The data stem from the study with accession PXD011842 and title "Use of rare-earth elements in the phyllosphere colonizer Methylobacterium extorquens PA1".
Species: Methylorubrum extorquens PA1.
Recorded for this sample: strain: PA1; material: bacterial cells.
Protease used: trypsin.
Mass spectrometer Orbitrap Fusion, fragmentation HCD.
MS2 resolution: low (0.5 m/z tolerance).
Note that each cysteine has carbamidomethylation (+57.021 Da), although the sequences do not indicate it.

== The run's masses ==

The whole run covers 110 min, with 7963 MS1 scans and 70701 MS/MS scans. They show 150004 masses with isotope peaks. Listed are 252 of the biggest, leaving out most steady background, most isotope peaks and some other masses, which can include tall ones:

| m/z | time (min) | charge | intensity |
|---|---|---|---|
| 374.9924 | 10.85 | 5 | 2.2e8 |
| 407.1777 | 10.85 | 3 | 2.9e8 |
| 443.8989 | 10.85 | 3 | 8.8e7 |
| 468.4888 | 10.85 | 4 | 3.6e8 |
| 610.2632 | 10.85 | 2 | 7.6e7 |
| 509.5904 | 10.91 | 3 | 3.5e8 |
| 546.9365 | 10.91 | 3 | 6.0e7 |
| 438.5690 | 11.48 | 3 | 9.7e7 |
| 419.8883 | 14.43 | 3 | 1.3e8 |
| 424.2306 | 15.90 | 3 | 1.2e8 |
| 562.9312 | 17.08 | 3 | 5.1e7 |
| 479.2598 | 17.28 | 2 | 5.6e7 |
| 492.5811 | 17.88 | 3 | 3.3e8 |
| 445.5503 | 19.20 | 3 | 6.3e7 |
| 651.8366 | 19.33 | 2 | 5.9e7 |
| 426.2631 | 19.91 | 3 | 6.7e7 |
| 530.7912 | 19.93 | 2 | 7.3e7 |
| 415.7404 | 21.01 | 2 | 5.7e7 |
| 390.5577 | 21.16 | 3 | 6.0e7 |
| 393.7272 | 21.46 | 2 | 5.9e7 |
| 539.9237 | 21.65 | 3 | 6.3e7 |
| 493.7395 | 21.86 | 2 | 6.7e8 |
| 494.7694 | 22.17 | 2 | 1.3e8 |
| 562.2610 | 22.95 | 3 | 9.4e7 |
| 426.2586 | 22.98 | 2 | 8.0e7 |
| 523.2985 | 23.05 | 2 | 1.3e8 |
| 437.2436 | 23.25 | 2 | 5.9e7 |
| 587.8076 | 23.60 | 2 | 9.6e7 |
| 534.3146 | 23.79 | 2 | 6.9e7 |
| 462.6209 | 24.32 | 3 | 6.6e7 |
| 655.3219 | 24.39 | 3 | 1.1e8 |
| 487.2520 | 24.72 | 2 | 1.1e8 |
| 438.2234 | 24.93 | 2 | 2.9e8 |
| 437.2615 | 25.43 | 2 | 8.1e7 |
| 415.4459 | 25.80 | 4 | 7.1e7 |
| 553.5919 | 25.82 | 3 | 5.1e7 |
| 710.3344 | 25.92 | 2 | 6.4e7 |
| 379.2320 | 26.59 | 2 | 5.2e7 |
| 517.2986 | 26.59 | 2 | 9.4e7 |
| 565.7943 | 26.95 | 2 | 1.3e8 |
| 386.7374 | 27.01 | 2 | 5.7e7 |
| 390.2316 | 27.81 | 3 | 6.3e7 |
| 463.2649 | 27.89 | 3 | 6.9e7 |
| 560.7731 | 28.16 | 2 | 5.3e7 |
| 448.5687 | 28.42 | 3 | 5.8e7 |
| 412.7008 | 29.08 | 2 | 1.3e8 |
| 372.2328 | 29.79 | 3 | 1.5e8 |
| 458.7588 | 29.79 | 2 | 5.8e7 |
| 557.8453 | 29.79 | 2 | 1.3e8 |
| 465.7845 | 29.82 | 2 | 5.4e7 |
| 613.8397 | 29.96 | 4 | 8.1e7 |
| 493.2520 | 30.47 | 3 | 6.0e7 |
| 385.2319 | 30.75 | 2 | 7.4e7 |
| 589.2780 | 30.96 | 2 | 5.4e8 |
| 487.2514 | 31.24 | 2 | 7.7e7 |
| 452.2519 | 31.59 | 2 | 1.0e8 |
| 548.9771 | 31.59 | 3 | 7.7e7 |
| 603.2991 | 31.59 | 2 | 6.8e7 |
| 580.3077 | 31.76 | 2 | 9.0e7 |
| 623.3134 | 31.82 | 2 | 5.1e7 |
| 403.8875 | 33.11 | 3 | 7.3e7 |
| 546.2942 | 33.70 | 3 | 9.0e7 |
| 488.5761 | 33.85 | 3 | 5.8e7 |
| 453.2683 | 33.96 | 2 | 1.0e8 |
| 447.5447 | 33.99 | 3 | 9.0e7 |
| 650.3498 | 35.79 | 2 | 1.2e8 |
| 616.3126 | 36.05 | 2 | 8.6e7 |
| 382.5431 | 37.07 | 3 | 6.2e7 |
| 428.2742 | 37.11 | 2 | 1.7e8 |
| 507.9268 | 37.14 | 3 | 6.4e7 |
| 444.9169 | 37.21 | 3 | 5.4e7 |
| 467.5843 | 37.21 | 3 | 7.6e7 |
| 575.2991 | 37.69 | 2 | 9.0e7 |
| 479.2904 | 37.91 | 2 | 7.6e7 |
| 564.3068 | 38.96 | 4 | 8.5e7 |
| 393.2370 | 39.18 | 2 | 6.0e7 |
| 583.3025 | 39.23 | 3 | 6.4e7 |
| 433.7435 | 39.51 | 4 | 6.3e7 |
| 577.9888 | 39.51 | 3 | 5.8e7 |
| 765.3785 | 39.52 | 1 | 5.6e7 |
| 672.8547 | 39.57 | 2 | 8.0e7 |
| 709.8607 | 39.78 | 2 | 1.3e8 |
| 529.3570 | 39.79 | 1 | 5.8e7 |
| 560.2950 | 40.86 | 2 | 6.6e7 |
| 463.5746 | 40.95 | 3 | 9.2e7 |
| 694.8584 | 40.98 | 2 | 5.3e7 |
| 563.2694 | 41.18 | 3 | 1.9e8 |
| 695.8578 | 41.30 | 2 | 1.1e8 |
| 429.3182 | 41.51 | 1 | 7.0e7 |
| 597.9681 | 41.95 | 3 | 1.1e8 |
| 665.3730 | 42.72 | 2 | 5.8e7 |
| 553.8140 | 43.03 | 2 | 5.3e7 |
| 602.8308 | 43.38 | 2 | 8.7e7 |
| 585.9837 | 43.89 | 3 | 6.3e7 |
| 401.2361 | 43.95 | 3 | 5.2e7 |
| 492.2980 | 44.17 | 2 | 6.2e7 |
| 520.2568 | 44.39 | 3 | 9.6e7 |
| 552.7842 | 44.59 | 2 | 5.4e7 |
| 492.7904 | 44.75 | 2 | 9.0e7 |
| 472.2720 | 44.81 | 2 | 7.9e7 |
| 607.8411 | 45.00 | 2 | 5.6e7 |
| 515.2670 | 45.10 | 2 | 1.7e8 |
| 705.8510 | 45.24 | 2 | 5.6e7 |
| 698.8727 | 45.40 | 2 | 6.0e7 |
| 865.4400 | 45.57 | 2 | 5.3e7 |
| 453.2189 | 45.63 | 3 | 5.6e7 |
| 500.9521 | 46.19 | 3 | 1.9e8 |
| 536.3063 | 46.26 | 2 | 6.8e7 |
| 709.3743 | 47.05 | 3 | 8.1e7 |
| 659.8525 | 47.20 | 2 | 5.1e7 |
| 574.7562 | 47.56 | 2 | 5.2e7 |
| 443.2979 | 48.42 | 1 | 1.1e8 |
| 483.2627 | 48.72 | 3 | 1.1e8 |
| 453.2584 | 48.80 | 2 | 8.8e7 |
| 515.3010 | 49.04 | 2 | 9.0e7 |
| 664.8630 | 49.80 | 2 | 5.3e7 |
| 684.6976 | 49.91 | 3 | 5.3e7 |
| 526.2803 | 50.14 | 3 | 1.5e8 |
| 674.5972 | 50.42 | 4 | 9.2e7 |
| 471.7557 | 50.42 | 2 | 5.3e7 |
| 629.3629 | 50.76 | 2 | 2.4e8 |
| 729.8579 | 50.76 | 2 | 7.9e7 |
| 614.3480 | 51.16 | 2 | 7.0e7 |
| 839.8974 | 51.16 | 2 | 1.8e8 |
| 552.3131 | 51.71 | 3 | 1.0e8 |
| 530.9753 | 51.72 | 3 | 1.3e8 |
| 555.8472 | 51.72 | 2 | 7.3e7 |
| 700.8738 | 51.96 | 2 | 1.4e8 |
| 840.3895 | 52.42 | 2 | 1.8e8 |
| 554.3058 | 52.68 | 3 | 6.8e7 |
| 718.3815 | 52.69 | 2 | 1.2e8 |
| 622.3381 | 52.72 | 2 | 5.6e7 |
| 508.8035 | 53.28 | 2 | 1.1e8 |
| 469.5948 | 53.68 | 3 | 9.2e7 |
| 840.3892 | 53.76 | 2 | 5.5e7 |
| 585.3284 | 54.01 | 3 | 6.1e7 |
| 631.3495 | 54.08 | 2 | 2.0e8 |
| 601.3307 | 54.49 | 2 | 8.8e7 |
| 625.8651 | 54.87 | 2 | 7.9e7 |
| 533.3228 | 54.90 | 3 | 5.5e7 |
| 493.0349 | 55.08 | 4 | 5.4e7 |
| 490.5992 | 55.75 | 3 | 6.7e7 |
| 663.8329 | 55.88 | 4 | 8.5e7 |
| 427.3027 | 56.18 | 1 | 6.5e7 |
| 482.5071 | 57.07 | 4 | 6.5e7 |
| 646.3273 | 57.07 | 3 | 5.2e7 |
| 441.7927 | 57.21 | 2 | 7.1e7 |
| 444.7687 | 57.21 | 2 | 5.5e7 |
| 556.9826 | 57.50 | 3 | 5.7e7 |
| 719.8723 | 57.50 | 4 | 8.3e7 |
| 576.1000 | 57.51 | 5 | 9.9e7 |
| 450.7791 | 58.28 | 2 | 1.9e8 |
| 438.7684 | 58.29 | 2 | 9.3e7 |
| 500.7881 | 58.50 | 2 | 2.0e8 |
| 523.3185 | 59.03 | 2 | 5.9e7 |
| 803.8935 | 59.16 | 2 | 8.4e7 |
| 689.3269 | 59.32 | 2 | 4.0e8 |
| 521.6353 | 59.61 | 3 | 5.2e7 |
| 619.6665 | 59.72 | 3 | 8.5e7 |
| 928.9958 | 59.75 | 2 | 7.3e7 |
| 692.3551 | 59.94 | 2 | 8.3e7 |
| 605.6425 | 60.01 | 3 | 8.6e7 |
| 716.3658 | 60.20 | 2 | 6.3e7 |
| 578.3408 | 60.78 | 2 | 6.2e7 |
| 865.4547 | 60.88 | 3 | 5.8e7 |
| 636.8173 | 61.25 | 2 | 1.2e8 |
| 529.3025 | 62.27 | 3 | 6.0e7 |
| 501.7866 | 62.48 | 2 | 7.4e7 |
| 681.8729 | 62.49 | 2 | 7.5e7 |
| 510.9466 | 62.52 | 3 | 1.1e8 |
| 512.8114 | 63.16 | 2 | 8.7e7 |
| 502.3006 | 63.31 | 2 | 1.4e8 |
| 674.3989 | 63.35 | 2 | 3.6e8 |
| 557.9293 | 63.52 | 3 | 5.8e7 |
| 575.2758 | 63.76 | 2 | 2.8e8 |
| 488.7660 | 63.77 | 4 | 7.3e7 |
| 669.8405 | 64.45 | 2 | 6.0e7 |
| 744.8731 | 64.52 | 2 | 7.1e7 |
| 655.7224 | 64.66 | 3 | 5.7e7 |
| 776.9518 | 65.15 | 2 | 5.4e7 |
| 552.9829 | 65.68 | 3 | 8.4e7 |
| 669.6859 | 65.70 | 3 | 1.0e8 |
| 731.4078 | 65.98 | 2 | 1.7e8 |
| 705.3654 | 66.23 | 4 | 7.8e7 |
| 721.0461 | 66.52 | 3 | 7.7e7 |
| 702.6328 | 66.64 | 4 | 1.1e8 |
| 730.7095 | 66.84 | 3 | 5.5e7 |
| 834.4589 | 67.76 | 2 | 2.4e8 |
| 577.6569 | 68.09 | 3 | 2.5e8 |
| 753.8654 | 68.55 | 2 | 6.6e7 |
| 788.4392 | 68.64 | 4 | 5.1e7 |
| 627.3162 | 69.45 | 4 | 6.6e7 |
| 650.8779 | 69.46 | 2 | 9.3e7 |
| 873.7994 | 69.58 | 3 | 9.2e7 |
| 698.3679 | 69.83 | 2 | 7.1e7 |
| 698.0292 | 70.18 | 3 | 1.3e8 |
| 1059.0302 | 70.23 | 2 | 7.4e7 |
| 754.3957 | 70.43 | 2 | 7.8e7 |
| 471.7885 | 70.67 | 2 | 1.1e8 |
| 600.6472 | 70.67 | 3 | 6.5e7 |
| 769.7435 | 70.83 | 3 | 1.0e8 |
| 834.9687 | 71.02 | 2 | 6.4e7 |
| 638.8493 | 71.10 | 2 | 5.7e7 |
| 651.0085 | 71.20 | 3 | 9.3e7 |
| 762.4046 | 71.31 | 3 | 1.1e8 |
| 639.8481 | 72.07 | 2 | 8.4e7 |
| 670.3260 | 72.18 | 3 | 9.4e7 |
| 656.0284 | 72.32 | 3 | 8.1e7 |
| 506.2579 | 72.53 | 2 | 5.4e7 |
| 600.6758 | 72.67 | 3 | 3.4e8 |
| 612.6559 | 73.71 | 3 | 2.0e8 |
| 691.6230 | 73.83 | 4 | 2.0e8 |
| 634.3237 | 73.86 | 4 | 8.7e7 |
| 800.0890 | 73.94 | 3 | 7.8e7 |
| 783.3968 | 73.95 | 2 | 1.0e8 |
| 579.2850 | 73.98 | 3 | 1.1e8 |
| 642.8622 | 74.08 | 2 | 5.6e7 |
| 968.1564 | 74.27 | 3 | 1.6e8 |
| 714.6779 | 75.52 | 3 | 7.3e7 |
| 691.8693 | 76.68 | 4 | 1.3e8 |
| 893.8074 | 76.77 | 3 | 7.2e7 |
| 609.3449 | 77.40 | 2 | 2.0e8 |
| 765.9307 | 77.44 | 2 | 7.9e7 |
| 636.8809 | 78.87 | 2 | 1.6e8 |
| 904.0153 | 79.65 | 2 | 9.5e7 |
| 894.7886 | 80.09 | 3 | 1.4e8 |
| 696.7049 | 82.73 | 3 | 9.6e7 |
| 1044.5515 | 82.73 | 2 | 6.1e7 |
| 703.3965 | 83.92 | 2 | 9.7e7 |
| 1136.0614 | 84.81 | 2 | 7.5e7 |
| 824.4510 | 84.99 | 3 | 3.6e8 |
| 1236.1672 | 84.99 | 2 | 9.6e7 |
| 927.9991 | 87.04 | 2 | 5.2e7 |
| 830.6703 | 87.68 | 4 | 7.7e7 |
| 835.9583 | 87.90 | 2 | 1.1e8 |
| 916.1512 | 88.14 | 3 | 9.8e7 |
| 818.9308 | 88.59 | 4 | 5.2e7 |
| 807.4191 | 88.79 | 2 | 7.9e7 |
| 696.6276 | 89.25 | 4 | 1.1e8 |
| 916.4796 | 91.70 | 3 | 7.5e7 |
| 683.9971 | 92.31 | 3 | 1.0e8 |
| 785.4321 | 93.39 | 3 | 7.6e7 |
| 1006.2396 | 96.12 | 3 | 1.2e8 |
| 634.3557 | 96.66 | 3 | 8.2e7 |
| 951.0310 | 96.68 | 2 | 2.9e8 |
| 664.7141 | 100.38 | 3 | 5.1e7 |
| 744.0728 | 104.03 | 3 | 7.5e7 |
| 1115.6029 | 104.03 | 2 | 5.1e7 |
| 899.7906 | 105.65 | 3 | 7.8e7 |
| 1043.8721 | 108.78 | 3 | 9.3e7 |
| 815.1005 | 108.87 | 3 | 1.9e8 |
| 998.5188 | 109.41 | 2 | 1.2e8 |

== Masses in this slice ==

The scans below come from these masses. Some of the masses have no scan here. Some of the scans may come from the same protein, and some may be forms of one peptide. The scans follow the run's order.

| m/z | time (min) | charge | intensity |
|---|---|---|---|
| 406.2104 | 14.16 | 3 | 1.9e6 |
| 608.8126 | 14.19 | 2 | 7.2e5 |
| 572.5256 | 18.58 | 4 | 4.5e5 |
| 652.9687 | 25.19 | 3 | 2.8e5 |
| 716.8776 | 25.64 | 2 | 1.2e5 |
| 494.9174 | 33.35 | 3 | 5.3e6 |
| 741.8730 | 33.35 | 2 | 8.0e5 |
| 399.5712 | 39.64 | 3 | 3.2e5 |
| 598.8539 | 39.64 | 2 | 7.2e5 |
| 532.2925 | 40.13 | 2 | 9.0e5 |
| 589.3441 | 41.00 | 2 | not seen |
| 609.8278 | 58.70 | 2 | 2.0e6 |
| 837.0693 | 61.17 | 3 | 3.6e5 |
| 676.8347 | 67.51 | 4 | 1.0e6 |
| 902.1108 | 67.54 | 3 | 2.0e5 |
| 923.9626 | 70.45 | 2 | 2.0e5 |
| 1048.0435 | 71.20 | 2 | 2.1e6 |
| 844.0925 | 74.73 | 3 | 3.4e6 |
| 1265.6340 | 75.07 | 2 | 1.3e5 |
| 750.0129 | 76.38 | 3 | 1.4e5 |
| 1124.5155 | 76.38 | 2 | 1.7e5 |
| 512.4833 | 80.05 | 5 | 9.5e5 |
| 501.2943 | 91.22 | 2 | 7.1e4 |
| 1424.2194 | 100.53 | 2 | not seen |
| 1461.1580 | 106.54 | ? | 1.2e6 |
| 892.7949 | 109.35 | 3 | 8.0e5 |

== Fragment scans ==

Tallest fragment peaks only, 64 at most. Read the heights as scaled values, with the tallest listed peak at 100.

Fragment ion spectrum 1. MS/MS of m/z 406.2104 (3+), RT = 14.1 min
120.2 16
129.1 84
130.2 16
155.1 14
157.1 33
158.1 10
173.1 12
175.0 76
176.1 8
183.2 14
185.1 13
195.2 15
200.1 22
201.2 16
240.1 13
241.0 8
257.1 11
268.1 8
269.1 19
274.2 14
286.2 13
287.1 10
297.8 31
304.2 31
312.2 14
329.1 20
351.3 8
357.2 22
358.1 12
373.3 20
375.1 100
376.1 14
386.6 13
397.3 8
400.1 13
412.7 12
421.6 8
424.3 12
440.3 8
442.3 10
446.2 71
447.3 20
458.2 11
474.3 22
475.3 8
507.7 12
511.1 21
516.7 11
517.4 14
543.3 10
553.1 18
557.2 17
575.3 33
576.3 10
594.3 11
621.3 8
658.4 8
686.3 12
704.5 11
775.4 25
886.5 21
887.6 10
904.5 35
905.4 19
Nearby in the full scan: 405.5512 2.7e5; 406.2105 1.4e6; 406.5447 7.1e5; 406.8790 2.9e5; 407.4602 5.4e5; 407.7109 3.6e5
Sequences that fit:
#1 LAKEAEEAAER [99%]
Fragment annotation: {"375.1": "y3", "175.0": "y1", "446.2": "y4", "904.5": "y8", "575.3": "y5", "304.2": "y2", "775.4": "y7", "357.2": "y3-H2O", "447.3": "y4 isotope", "905.4": "y8 isotope", "376.1": "y3 isotope", "185.1": "b2", "286.2": "y2-H2O", "424.3": "b4-H2O", "257.1": "b5++", "516.7": "y9++", "704.5": "y6", "442.3": "b4", "576.3": "y5 isotope"}

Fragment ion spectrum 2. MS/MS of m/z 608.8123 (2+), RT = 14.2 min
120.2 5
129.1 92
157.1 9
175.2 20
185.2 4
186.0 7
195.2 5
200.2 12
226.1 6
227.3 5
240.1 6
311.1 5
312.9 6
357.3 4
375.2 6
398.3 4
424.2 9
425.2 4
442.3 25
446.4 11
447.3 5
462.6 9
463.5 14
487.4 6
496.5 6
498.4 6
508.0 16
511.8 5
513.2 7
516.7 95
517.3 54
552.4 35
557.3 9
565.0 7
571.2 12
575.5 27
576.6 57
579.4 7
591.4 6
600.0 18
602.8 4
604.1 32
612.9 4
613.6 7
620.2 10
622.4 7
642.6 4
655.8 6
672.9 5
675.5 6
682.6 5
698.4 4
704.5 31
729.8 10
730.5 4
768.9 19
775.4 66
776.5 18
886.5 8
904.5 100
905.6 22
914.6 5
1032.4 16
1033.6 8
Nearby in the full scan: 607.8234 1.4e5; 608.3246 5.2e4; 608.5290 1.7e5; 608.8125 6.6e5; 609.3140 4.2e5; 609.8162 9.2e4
The same neutral mass as scan 1, in a different charge state and at about the same time. Shared peaks include scan 1's y1, y3, y4, y5, y6, y7, y8 and y9++.
Sequences that fit:
#1 LAKEAEEAAER [99%]
Fragment annotation: {"904.5": "y8", "516.7": "y9++", "775.4": "y7", "552.4": "y10++", "704.5": "y6", "575.5": "y5", "442.3": "b4", "905.6": "y8 isotope", "175.2": "y1", "776.5": "y7 isotope", "600.0": "parent-H2O++", "1032.4": "y9", "508.0": "y9-H2O++", "446.4": "y4", "557.3": "y5-H2O", "157.1": "a2 or y1-H2O", "424.2": "b4-H2O", "886.5": "y8-H2O", "1033.6": "y9 isotope", "375.2": "y3", "496.5": "b5-NH3", "185.2": "b2", "642.6": "b6", "357.3": "y3-H2O"}

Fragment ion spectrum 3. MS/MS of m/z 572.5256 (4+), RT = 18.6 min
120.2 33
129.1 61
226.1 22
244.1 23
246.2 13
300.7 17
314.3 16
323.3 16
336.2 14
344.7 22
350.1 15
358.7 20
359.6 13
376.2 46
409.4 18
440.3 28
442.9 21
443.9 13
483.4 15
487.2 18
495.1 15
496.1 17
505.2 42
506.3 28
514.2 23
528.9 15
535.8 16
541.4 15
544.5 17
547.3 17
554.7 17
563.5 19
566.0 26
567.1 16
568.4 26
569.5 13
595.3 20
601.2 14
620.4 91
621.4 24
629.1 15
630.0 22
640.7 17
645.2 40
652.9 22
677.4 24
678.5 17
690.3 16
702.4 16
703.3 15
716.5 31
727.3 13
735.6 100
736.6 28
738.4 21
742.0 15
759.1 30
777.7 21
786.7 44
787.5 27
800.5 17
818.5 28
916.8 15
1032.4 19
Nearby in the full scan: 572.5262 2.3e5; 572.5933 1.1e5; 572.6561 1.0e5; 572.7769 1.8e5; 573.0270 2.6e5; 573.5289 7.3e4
Sequences that fit:
#1 TTKDQAAAENPKVDPTDESNR [99%]
Fragment annotation: {"735.6": "b14++", "620.4": "y5", "376.2": "y3", "786.7": "y14++", "505.2": "y4", "716.5": "b7", "818.5": "y7", "568.4": "parent-H2O++++", "621.4": "y5 isotope", "358.7": "b7++", "323.3": "b6++", "314.3": "b3-NH3"}

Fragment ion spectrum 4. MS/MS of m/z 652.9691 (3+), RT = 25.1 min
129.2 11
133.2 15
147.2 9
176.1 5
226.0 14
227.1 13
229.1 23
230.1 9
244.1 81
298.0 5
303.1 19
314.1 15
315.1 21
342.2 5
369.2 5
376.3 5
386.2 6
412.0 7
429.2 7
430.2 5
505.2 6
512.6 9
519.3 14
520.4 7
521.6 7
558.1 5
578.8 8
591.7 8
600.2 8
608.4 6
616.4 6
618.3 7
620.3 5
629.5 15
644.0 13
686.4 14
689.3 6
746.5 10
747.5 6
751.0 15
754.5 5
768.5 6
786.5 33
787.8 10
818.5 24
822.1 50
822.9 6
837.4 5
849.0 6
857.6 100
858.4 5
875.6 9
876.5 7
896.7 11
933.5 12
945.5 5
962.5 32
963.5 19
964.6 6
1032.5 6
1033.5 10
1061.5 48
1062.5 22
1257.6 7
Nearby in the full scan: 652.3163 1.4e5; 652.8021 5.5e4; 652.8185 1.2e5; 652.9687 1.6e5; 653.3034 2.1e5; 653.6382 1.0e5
Compared with scan 3, this peptide measures about 330.19 Da lighter. Shared peaks include that scan's y3, y4, y5, y7 and y14++. Shifted by that mass: scan 3's b7 to 386.2 (b4 here).
Sequences that fit:
#1 DQAAAENPKVDPTDESNR [99%]
Fragment annotation: {"857.6": "y16++", "244.1": "b2", "822.1": "y15++", "786.5": "y14++", "818.5": "y7", "229.1": "b5++", "315.1": "b3", "751.0": "y13++", "629.5": "y11++", "226.0": "b2-H2O", "686.4": "y12++", "933.5": "y8", "512.6": "b10++", "429.2": "a5", "1257.6": "y11", "1032.5": "y9", "505.2": "y4", "386.2": "b4", "376.3": "y3", "298.0": "b3-NH3", "369.2": "b4-NH3", "620.3": "y5"}

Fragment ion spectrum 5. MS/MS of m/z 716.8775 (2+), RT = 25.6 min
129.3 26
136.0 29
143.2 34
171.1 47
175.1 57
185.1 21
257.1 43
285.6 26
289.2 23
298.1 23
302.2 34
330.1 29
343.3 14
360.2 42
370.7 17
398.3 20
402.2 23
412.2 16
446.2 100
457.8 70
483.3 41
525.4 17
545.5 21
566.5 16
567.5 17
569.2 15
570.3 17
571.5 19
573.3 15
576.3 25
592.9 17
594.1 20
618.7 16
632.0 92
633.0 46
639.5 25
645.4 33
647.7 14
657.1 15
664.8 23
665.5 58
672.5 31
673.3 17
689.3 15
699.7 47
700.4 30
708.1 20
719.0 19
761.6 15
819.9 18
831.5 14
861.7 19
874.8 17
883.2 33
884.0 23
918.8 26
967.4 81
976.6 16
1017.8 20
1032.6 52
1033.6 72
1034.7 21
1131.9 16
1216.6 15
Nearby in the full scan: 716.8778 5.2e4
Sequences that fit:
#1 AVMVGDSKADVAAAK [99%]
Fragment annotation: {"632.0": "y13++", "1032.6": "y11", "171.1": "b2", "360.2": "y4", "143.2": "a2", "302.2": "b3", "645.4": "y7", "289.2": "y3", "708.1": "parent-H2O++", "566.5": "y12++", "573.3": "b6", "343.3": "y4-NH3", "831.5": "a9"}

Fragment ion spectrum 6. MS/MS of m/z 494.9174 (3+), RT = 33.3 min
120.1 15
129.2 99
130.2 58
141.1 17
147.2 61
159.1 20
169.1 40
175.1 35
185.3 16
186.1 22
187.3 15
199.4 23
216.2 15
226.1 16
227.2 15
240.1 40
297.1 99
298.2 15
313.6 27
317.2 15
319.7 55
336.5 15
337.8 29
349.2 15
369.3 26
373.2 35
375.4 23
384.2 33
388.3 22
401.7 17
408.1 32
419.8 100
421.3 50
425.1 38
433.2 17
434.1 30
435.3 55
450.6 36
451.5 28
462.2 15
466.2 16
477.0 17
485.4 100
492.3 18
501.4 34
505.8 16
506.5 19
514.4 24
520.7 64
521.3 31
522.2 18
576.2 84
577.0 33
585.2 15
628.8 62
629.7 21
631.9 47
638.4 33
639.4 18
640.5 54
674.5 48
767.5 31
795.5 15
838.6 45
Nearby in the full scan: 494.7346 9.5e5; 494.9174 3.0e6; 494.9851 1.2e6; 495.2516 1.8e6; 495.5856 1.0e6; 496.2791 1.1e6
Sequences that fit:
#1 EGQQAMAEHLAAVK [99%]
Fragment annotation: {"485.4": "y9++", "419.8": "y8++", "129.2": "y1-H2O", "520.7": "y10++", "147.2": "y1", "838.6": "y8", "501.4": "y5", "384.2": "y7++", "638.4": "y6", "767.5": "y7", "514.4": "b5", "388.3": "y4", "159.1": "a2 or y3++", "639.4": "y6 isotope", "433.2": "y12+++", "585.2": "y11++", "317.2": "y3"}

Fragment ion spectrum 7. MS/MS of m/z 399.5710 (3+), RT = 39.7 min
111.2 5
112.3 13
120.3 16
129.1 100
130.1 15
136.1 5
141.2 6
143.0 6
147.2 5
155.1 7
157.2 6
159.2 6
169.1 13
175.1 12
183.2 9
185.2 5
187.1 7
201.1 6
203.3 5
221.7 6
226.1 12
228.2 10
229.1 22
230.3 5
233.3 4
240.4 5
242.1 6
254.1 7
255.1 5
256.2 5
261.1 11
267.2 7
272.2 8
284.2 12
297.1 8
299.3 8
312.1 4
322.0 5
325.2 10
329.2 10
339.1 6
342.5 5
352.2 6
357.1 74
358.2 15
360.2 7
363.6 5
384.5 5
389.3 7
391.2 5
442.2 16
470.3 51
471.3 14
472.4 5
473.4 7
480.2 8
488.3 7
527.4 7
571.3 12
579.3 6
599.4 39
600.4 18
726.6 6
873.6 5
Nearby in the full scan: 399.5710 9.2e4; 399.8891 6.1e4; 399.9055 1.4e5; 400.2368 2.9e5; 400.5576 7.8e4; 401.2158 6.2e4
Sequences that fit:
#1 RAEIEAGLKPL [95%]
Fragment annotation: {"129.1": "a1", "357.1": "b3", "470.3": "y4 or b4", "599.4": "b5", "229.1": "y2", "600.4": "b5 isotope", "442.2": "a4", "358.2": "b3 isotope", "329.2": "a3", "228.2": "b2", "527.4": "y5"}

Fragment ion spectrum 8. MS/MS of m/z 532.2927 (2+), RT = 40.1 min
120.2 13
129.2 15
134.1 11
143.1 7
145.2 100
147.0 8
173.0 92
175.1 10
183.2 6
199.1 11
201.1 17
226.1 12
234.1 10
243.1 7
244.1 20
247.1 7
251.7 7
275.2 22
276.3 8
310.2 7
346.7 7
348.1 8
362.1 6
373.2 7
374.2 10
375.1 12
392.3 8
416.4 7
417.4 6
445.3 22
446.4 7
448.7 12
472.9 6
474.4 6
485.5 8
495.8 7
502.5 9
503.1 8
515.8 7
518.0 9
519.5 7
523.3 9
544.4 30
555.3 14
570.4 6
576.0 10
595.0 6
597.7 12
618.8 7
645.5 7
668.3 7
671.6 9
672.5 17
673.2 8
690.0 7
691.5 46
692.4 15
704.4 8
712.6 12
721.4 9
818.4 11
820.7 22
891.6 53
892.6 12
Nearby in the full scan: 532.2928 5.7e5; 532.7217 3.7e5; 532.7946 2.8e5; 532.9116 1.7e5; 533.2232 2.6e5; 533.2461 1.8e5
Sequences that fit:
#1 TAAEFVAVGAK [99%]
Fragment annotation: {"145.2": "a2", "173.0": "b2", "891.6": "y9", "691.5": "y7", "544.4": "y6", "445.3": "y5", "275.2": "y3", "244.1": "b3", "201.1": "y2-NH3", "692.4": "y7 isotope", "129.2": "y1-H2O", "120.2": "F immonium", "226.1": "b3-H2O", "892.6": "y9 isotope", "374.2": "y4", "523.3": "parent-H2O++", "147.0": "y1", "373.2": "b4"}

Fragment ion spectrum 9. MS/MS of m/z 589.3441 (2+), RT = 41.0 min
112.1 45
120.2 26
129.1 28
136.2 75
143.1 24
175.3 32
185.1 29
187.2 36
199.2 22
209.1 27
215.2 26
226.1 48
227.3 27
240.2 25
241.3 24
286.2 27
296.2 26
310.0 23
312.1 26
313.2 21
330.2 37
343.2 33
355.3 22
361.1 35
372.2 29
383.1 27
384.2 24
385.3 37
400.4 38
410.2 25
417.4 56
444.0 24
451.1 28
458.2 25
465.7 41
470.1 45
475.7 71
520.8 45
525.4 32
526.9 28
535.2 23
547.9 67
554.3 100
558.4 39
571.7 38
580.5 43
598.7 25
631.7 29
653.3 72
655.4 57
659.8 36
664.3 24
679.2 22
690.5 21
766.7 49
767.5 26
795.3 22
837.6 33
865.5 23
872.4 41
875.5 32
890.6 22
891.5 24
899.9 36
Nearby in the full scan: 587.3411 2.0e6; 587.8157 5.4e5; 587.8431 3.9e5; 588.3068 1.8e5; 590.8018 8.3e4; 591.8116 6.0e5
Sequences that fit:
#1 AGVLALVHGAGGR [95%]
Fragment annotation: {"554.3": "y6", "653.3": "y7", "417.4": "y5", "766.7": "y8", "580.5": "parent-H2O++", "837.6": "y9", "175.3": "y1", "525.4": "b6 or y11++", "129.1": "b2"}

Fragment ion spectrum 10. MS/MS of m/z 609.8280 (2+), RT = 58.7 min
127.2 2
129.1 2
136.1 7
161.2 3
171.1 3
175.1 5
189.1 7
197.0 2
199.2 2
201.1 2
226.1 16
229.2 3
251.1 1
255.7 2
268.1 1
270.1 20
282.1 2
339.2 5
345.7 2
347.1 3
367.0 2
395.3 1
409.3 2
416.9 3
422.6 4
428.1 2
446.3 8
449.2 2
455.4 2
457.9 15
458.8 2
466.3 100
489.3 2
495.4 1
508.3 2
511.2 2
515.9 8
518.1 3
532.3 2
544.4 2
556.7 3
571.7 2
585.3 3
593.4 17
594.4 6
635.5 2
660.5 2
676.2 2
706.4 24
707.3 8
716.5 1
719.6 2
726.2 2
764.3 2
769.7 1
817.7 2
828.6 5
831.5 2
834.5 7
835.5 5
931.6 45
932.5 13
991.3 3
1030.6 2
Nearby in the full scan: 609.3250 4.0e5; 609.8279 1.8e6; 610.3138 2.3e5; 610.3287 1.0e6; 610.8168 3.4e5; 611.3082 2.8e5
Sequences that fit:
#1 TSVPQIFVGDR [99%]
Fragment annotation: {"466.3": "y8++", "931.6": "y8", "706.4": "y6", "270.1": "b3-H2O", "593.4": "y5", "932.5": "y8 isotope", "446.3": "y4", "515.9": "y9++", "707.3": "y6 isotope", "189.1": "b2", "834.5": "y7", "594.4": "y5 isotope", "175.1": "y1", "835.5": "y7 isotope", "171.1": "b2-H2O", "347.1": "y3", "161.2": "a2"}

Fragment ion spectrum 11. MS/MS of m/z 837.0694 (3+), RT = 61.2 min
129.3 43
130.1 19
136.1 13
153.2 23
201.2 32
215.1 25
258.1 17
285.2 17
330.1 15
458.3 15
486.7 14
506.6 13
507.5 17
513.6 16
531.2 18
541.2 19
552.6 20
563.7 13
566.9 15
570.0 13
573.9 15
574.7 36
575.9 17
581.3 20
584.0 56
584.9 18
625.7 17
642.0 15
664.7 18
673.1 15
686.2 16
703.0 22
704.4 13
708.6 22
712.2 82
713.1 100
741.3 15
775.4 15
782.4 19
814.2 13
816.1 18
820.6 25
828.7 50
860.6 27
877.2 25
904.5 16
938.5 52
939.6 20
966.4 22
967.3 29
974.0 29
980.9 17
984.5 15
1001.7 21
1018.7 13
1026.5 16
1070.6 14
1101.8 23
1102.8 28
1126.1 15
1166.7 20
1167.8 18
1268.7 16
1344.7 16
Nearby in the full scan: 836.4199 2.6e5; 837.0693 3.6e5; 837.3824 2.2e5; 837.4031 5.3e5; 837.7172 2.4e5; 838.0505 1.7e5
Sequences that fit:
#1 IKDPDEWTTGAEPMTGAQASYLK [60%]
Fragment annotation: {"712.2": "y14++ or b13-H2O++", "584.0": "y11++", "938.5": "y9", "129.3": "y1-H2O", "574.7": "y11-H2O++", "581.3": "y5", "939.6": "y9 isotope", "1166.7": "y11", "1167.8": "y11 isotope", "285.2": "b5++", "136.1": "Y immonium"}

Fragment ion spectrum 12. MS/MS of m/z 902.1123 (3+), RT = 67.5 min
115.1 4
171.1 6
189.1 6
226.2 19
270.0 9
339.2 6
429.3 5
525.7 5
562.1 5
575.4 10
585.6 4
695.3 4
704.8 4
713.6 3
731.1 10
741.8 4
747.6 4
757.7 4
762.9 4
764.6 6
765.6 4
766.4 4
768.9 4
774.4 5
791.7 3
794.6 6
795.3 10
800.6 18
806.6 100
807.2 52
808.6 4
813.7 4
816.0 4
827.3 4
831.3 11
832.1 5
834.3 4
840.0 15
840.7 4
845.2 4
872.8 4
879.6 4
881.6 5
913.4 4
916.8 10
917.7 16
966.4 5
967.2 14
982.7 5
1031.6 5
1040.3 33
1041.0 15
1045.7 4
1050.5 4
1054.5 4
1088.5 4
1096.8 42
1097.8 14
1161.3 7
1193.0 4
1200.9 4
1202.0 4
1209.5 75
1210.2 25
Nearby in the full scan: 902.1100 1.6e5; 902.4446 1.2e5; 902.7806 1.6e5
Sequences that fit:
#1 TSVPQIFVGDRHVGGCDDLYALER [90%]
Fragment annotation: {"806.6": "y21+++", "1209.5": "y21++", "1096.8": "y19++", "1040.3": "y18++", "800.6": "y21-H2O+++", "831.3": "y14++", "795.3": "b22-H2O+++", "916.8": "y16++", "270.0": "b3-H2O", "764.6": "y6", "171.1": "b2-H2O", "189.1": "b2", "966.4": "y17++", "913.4": "b17++"}

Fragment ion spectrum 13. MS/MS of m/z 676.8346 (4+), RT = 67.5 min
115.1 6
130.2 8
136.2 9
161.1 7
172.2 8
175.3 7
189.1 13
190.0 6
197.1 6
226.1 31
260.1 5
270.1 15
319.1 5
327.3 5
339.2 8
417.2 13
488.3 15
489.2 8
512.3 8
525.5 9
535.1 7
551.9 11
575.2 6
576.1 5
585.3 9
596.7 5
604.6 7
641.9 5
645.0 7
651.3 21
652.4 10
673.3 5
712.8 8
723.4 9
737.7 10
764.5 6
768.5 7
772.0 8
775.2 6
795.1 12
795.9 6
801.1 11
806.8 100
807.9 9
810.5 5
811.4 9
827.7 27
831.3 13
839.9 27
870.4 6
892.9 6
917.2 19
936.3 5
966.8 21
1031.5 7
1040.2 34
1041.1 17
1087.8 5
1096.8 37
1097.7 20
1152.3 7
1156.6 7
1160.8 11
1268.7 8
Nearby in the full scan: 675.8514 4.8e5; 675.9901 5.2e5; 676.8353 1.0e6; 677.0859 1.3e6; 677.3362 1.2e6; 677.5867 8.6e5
Same neutral mass as scan 12, in a different charge state and at about the same time. Shared peaks include that scan's b2, y6, y14++, y16++, y17++, y18++, y19++ and y21+++.
Sequences that fit:
#1 TSVPQIFVGDRHVGGCDDLYALER [99%]
Fragment annotation: {"806.8": "y21+++", "1096.8": "y19++", "1040.2": "y18++", "651.3": "y5", "966.8": "y17++", "917.2": "y16++", "270.1": "b3-H2O", "488.3": "y4", "831.3": "y14++", "189.1": "b2", "417.2": "y3", "1160.8": "y20++", "652.4": "y5 isotope", "136.2": "Y immonium", "1268.7": "y11", "161.1": "a2", "764.5": "y6", "260.1": "a3"}

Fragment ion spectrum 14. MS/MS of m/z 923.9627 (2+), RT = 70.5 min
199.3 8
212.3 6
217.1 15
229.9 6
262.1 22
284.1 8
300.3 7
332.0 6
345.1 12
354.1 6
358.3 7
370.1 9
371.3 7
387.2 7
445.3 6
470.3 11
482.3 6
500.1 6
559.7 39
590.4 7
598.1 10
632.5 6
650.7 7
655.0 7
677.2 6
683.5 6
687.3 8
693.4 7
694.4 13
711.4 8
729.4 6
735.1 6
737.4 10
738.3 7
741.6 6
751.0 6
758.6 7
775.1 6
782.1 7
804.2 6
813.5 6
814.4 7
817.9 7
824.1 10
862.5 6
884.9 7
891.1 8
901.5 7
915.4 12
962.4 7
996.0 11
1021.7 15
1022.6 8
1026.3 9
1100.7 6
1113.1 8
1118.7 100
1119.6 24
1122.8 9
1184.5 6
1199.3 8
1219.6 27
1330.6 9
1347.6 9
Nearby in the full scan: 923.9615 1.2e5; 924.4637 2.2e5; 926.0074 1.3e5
Sequences that fit:
#1 LGISEQTPPTEGLFDSR [99%]
Fragment annotation: {"1118.7": "y10", "559.7": "y10++", "1219.6": "y11", "1119.6": "y10 isotope", "262.1": "y2", "1021.7": "y9", "694.4": "y6", "1330.6": "y12-NH3", "1347.6": "y12", "1022.6": "y9 isotope", "711.4": "b7-H2O", "284.1": "b3", "482.3": "b5-H2O", "1100.7": "y10-H2O", "729.4": "b7"}

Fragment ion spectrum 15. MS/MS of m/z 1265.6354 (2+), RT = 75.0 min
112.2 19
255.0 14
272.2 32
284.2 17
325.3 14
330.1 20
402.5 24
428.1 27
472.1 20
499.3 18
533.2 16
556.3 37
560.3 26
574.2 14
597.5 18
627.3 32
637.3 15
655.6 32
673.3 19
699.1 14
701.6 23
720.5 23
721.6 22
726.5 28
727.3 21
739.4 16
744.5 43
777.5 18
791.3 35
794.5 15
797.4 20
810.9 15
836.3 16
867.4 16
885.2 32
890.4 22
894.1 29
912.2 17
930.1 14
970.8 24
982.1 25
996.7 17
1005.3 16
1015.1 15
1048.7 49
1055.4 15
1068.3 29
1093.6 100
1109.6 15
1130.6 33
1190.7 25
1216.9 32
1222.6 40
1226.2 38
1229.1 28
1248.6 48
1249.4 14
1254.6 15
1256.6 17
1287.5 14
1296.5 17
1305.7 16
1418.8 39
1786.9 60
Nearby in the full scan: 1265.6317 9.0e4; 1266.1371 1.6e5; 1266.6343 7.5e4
Sequences that fit:
#1 AVTAEGSGAPGTLLDAAGTVACGTGAVR [90%]
Fragment annotation: {"1786.9": "y19", "1048.7": "y11", "744.5": "b9", "1418.8": "y15", "791.3": "y8", "885.2": "y19-H2O++", "272.2": "b3", "655.6": "b8-H2O", "894.1": "y19++", "726.5": "b9-H2O", "560.3": "y6", "1190.7": "y13", "402.5": "y4", "720.5": "y7", "890.4": "y9", "673.3": "b8", "1256.6": "parent-H2O++", "1305.7": "y14", "325.3": "b4-H2O"}

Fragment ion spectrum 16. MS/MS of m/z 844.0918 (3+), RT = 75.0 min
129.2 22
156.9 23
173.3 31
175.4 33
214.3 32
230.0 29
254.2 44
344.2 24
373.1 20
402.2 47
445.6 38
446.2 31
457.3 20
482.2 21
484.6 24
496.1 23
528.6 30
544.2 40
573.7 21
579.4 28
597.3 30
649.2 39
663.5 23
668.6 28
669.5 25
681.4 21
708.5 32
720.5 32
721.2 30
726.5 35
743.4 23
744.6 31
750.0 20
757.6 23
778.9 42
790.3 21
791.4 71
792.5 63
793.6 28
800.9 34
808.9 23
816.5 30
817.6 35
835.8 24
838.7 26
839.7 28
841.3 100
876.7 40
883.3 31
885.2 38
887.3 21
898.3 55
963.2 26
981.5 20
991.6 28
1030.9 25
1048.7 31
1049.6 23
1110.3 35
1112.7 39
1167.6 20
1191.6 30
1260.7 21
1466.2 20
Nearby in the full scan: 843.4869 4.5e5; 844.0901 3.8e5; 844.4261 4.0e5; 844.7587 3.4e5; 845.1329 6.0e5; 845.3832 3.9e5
The same neutral mass as scan 15, in a different charge state and at about the same time. The peaks in common include scan 15's b9, y4, y7, y8 and y11.
Sequences that fit:
#1 AVTAEGSGAPGTLLDAAGTVACGTGAVR [90%]
Fragment annotation: {"841.3": "b10", "791.4": "y8", "898.3": "b11", "402.2": "y4", "254.2": "b3-H2O", "1112.7": "b13", "175.4": "y1", "720.5": "y7", "744.6": "b9", "173.3": "y3++", "1048.7": "y11", "991.6": "y10", "757.6": "y16-H2O++", "1049.6": "y11 isotope", "981.5": "b12-H2O"}

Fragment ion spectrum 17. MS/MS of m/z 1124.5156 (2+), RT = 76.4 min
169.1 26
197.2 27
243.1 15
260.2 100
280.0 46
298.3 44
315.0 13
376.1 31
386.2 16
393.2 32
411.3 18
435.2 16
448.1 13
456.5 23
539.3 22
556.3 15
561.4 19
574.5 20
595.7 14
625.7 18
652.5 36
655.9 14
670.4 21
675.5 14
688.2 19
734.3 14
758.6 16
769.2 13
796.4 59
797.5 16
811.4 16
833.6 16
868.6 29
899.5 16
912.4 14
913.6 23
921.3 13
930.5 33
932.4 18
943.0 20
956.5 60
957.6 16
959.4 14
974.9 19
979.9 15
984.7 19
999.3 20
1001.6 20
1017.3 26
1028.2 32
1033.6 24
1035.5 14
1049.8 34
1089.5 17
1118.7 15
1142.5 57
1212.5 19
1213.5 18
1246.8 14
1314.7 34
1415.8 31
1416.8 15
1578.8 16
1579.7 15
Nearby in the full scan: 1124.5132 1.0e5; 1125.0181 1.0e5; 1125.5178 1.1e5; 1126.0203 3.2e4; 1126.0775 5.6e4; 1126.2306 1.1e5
Sequences that fit:
#1 MQPVTIYTTAWCPYCSAAK [99%]
Fragment annotation: {"260.2": "b2", "956.5": "y8", "796.4": "y7", "1142.5": "y9", "652.5": "b6-H2O", "1314.7": "y11", "376.1": "y4", "1415.8": "y12", "539.3": "b5-H2O", "670.4": "b6", "1089.5": "b10-NH3", "833.6": "b7", "1578.8": "y13", "797.5": "y7 isotope", "957.6": "y8 isotope", "243.1": "b2-NH3", "1416.8": "y12 isotope", "1579.7": "y13 isotope", "1035.5": "b9"}

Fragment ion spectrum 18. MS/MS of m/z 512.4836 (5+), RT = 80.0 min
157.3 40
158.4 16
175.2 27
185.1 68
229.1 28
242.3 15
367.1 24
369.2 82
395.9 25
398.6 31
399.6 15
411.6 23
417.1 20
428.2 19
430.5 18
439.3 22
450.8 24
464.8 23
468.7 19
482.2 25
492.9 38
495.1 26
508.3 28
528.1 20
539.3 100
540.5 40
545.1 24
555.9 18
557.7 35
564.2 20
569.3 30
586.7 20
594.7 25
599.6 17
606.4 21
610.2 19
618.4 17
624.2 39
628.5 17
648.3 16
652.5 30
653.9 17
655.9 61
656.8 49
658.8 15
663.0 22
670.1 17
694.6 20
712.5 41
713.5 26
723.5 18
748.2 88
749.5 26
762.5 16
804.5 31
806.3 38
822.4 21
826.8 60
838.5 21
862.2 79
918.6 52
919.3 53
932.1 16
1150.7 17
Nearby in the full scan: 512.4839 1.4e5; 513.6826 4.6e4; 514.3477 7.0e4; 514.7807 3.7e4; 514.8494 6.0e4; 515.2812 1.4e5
Sequences that fit:
#1 LAICTNKVESHAVALLDALGIGHR [99%]
Fragment annotation: {"539.3": "y5", "748.2": "b14++", "369.2": "y3", "185.1": "b2", "918.6": "b17++", "712.5": "b13++", "540.5": "y5 isotope", "804.5": "b15++", "652.5": "y6", "175.2": "y1", "482.2": "y4", "450.8": "b8++", "663.0": "b12++", "838.5": "y8", "723.5": "y7"}

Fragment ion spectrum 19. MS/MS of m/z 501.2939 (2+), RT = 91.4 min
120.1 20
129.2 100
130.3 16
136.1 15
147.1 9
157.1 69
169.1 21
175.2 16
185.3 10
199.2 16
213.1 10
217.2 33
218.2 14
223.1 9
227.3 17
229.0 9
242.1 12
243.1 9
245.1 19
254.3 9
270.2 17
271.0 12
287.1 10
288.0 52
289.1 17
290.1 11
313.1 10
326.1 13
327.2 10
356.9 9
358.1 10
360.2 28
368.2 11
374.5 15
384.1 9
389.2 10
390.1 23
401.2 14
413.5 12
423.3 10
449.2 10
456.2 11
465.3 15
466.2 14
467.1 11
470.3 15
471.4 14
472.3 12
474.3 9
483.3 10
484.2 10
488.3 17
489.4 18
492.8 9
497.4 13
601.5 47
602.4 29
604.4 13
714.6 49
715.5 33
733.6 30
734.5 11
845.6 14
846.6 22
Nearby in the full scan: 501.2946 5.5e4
Sequences that fit: unidentified

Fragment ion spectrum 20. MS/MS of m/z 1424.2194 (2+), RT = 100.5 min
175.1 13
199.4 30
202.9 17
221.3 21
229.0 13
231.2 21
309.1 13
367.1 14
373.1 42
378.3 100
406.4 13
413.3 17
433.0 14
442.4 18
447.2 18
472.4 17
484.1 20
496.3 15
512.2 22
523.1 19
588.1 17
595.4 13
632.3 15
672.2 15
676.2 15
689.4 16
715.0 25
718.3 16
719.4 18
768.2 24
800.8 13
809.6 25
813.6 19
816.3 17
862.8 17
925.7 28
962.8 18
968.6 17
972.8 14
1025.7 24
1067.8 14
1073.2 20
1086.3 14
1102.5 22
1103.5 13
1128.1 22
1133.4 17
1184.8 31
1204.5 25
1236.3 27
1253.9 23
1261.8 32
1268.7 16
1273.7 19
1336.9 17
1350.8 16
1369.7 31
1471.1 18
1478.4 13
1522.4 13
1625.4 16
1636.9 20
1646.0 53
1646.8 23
Sequences that fit:
#1 TFELPEGEVTVFETGEGGPAAEVQLLK [90%]
Fragment annotation: {"378.3": "b3", "1646.0": "y16", "373.1": "y3", "1184.8": "b11-H2O", "1369.7": "y14", "1025.7": "y10", "1646.8": "y16 isotope", "221.3": "a2", "231.2": "b2-H2O", "1636.9": "b15", "968.6": "y9", "689.4": "a6", "1268.7": "y13", "800.8": "y7"}

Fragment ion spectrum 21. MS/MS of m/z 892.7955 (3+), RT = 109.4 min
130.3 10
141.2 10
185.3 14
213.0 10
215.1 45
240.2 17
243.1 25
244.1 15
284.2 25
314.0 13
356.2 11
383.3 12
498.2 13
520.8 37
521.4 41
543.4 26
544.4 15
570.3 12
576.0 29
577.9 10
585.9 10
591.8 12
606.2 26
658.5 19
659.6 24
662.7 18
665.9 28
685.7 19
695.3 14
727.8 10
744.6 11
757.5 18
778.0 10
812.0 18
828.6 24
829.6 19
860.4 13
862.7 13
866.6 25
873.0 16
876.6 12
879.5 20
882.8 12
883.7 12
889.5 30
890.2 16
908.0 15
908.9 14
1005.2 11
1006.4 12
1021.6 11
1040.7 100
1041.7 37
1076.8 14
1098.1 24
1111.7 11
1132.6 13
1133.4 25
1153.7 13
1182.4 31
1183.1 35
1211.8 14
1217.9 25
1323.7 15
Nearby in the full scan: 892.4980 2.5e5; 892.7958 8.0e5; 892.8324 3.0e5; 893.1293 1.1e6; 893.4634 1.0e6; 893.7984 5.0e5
Sequences that fit:
#1 ELAPDWVIEHFDALPDAVDALLAR [90%]
Fragment annotation: {"1040.7": "y10", "215.1": "a2", "1041.7": "y10 isotope", "520.8": "y10++", "1182.4": "y21++", "543.4": "y5", "243.1": "b2", "1217.9": "y22++", "828.6": "y8", "658.5": "y6", "757.5": "y7", "1153.7": "y11", "383.3": "a4"}

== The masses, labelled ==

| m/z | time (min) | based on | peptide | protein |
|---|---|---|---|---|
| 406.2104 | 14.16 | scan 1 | LAKEAEEAAER | Uncharacterized protein (A0A1S1P2M0) |
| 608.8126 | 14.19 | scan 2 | LAKEAEEAAER | Uncharacterized protein (A0A1S1P2M0) |
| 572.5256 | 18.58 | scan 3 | TTKDQAAAENPKVDPTDESNR | DUF3072 domain-containing protein (A0A1S1PBB4) |
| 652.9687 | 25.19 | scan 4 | DQAAAENPKVDPTDESNR | DUF3072 domain-containing protein (A0A1S1PBB4) |
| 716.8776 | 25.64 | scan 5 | AVMVGDSKADVAAAK | Phosphoglycolate phosphatase (A0A2N9AS69) |
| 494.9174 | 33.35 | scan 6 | EGQQAMAEHLAAVK | Uncharacterized protein (A0A1S1P2M0) |
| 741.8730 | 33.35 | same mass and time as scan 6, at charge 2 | EGQQAMAEHLAAVK | Uncharacterized protein (A0A1S1P2M0) |
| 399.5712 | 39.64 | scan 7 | RAEIEAGLKPL | Dioxygenase (Q93LX2) |
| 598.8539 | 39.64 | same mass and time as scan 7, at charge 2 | RAEIEAGLKPL | Dioxygenase (Q93LX2) |
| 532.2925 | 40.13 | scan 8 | TAAEFVAVGAK | Phospholipase A2 domain-containing protein (A0AAX3WH58) |
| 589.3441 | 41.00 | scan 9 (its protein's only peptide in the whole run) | AGVLALVHGAGGR | TetR/AcrR family transcriptional regulator (A0AAX3WCJ5) (rests on one peptide) |
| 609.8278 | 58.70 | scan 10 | TSVPQIFVGDR | grxC |
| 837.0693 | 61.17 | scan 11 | IKDPDEWTTGAEPMTGAQASYLK (uncertain) | DUF3072 domain-containing protein (A0A1S1PBB4), if the peptide is right |
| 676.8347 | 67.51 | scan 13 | TSVPQIFVGDRHVGGCDDLYALER | grxC |
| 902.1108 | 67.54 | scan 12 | TSVPQIFVGDRHVGGCDDLYALER | grxC |
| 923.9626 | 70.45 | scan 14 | LGISEQTPPTEGLFDSR | Putative extracellular solute-binding protein, putative sulfonate-binding protein (A0A2N9ANT0) |
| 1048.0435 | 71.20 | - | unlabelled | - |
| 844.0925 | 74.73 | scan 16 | AVTAEGSGAPGTLLDAAGTVACGTGAVR | methionyl-tRNA formyltransferase (A0A1S1P814) |
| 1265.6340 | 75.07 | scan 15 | AVTAEGSGAPGTLLDAAGTVACGTGAVR | methionyl-tRNA formyltransferase (A0A1S1P814) |
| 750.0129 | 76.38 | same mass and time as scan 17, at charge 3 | MQPVTIYTTAWCPYCSAAK | grxC |
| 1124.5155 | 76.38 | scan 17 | MQPVTIYTTAWCPYCSAAK | grxC |
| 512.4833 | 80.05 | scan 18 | LAICTNKVESHAVALLDALGIGHR | Phosphoglycolate phosphatase (A0A2N9AS69) |
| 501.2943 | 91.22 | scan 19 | unlabelled | - |
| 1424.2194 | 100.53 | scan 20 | TFELPEGEVTVFETGEGGPAAEVQLLK | Dioxygenase (Q93LX2) |
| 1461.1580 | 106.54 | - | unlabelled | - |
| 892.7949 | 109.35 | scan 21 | ELAPDWVIEHFDALPDAVDALLAR | Phosphoglycolate phosphatase (A0A2N9AS69) |

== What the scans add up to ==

- Scans 1, 2 and 6: 2 peptides of Uncharacterized protein (BK022_20080, A0A1S1P2M0, Methylorubrum extorquens). These scans cover residues 24-37 and 51-61 of its 77 residues.
- Scans 3 and 4: 2 peptides of DUF3072 domain-containing protein (BK022_06860, A0A1S1PBB4, Methylorubrum extorquens). These scans cover residues 9-29 of its 87 residues. Scan 11 may belong here too.
- Scans 5, 18 and 21: 3 peptides of Phosphoglycolate phosphatase (TK0001_3577, A0A2N9AS69, Methylorubrum extorquens). These scans cover residues 119-142, 176-190 and 210-233 of its 240 residues.
- Scans 7 and 20: 2 peptides of Dioxygenase (Q93LX2, Methylorubrum extorquens). These scans cover residues 181-207 and 300-310 of its 310 residues.
- Scans 10, 12, 13 and 17: 3 peptides of Glutaredoxin (grxC, A0AAX3WA62, Methylorubrum extorquens). These scans cover residues 1-19 and 52-75 of its 85 residues.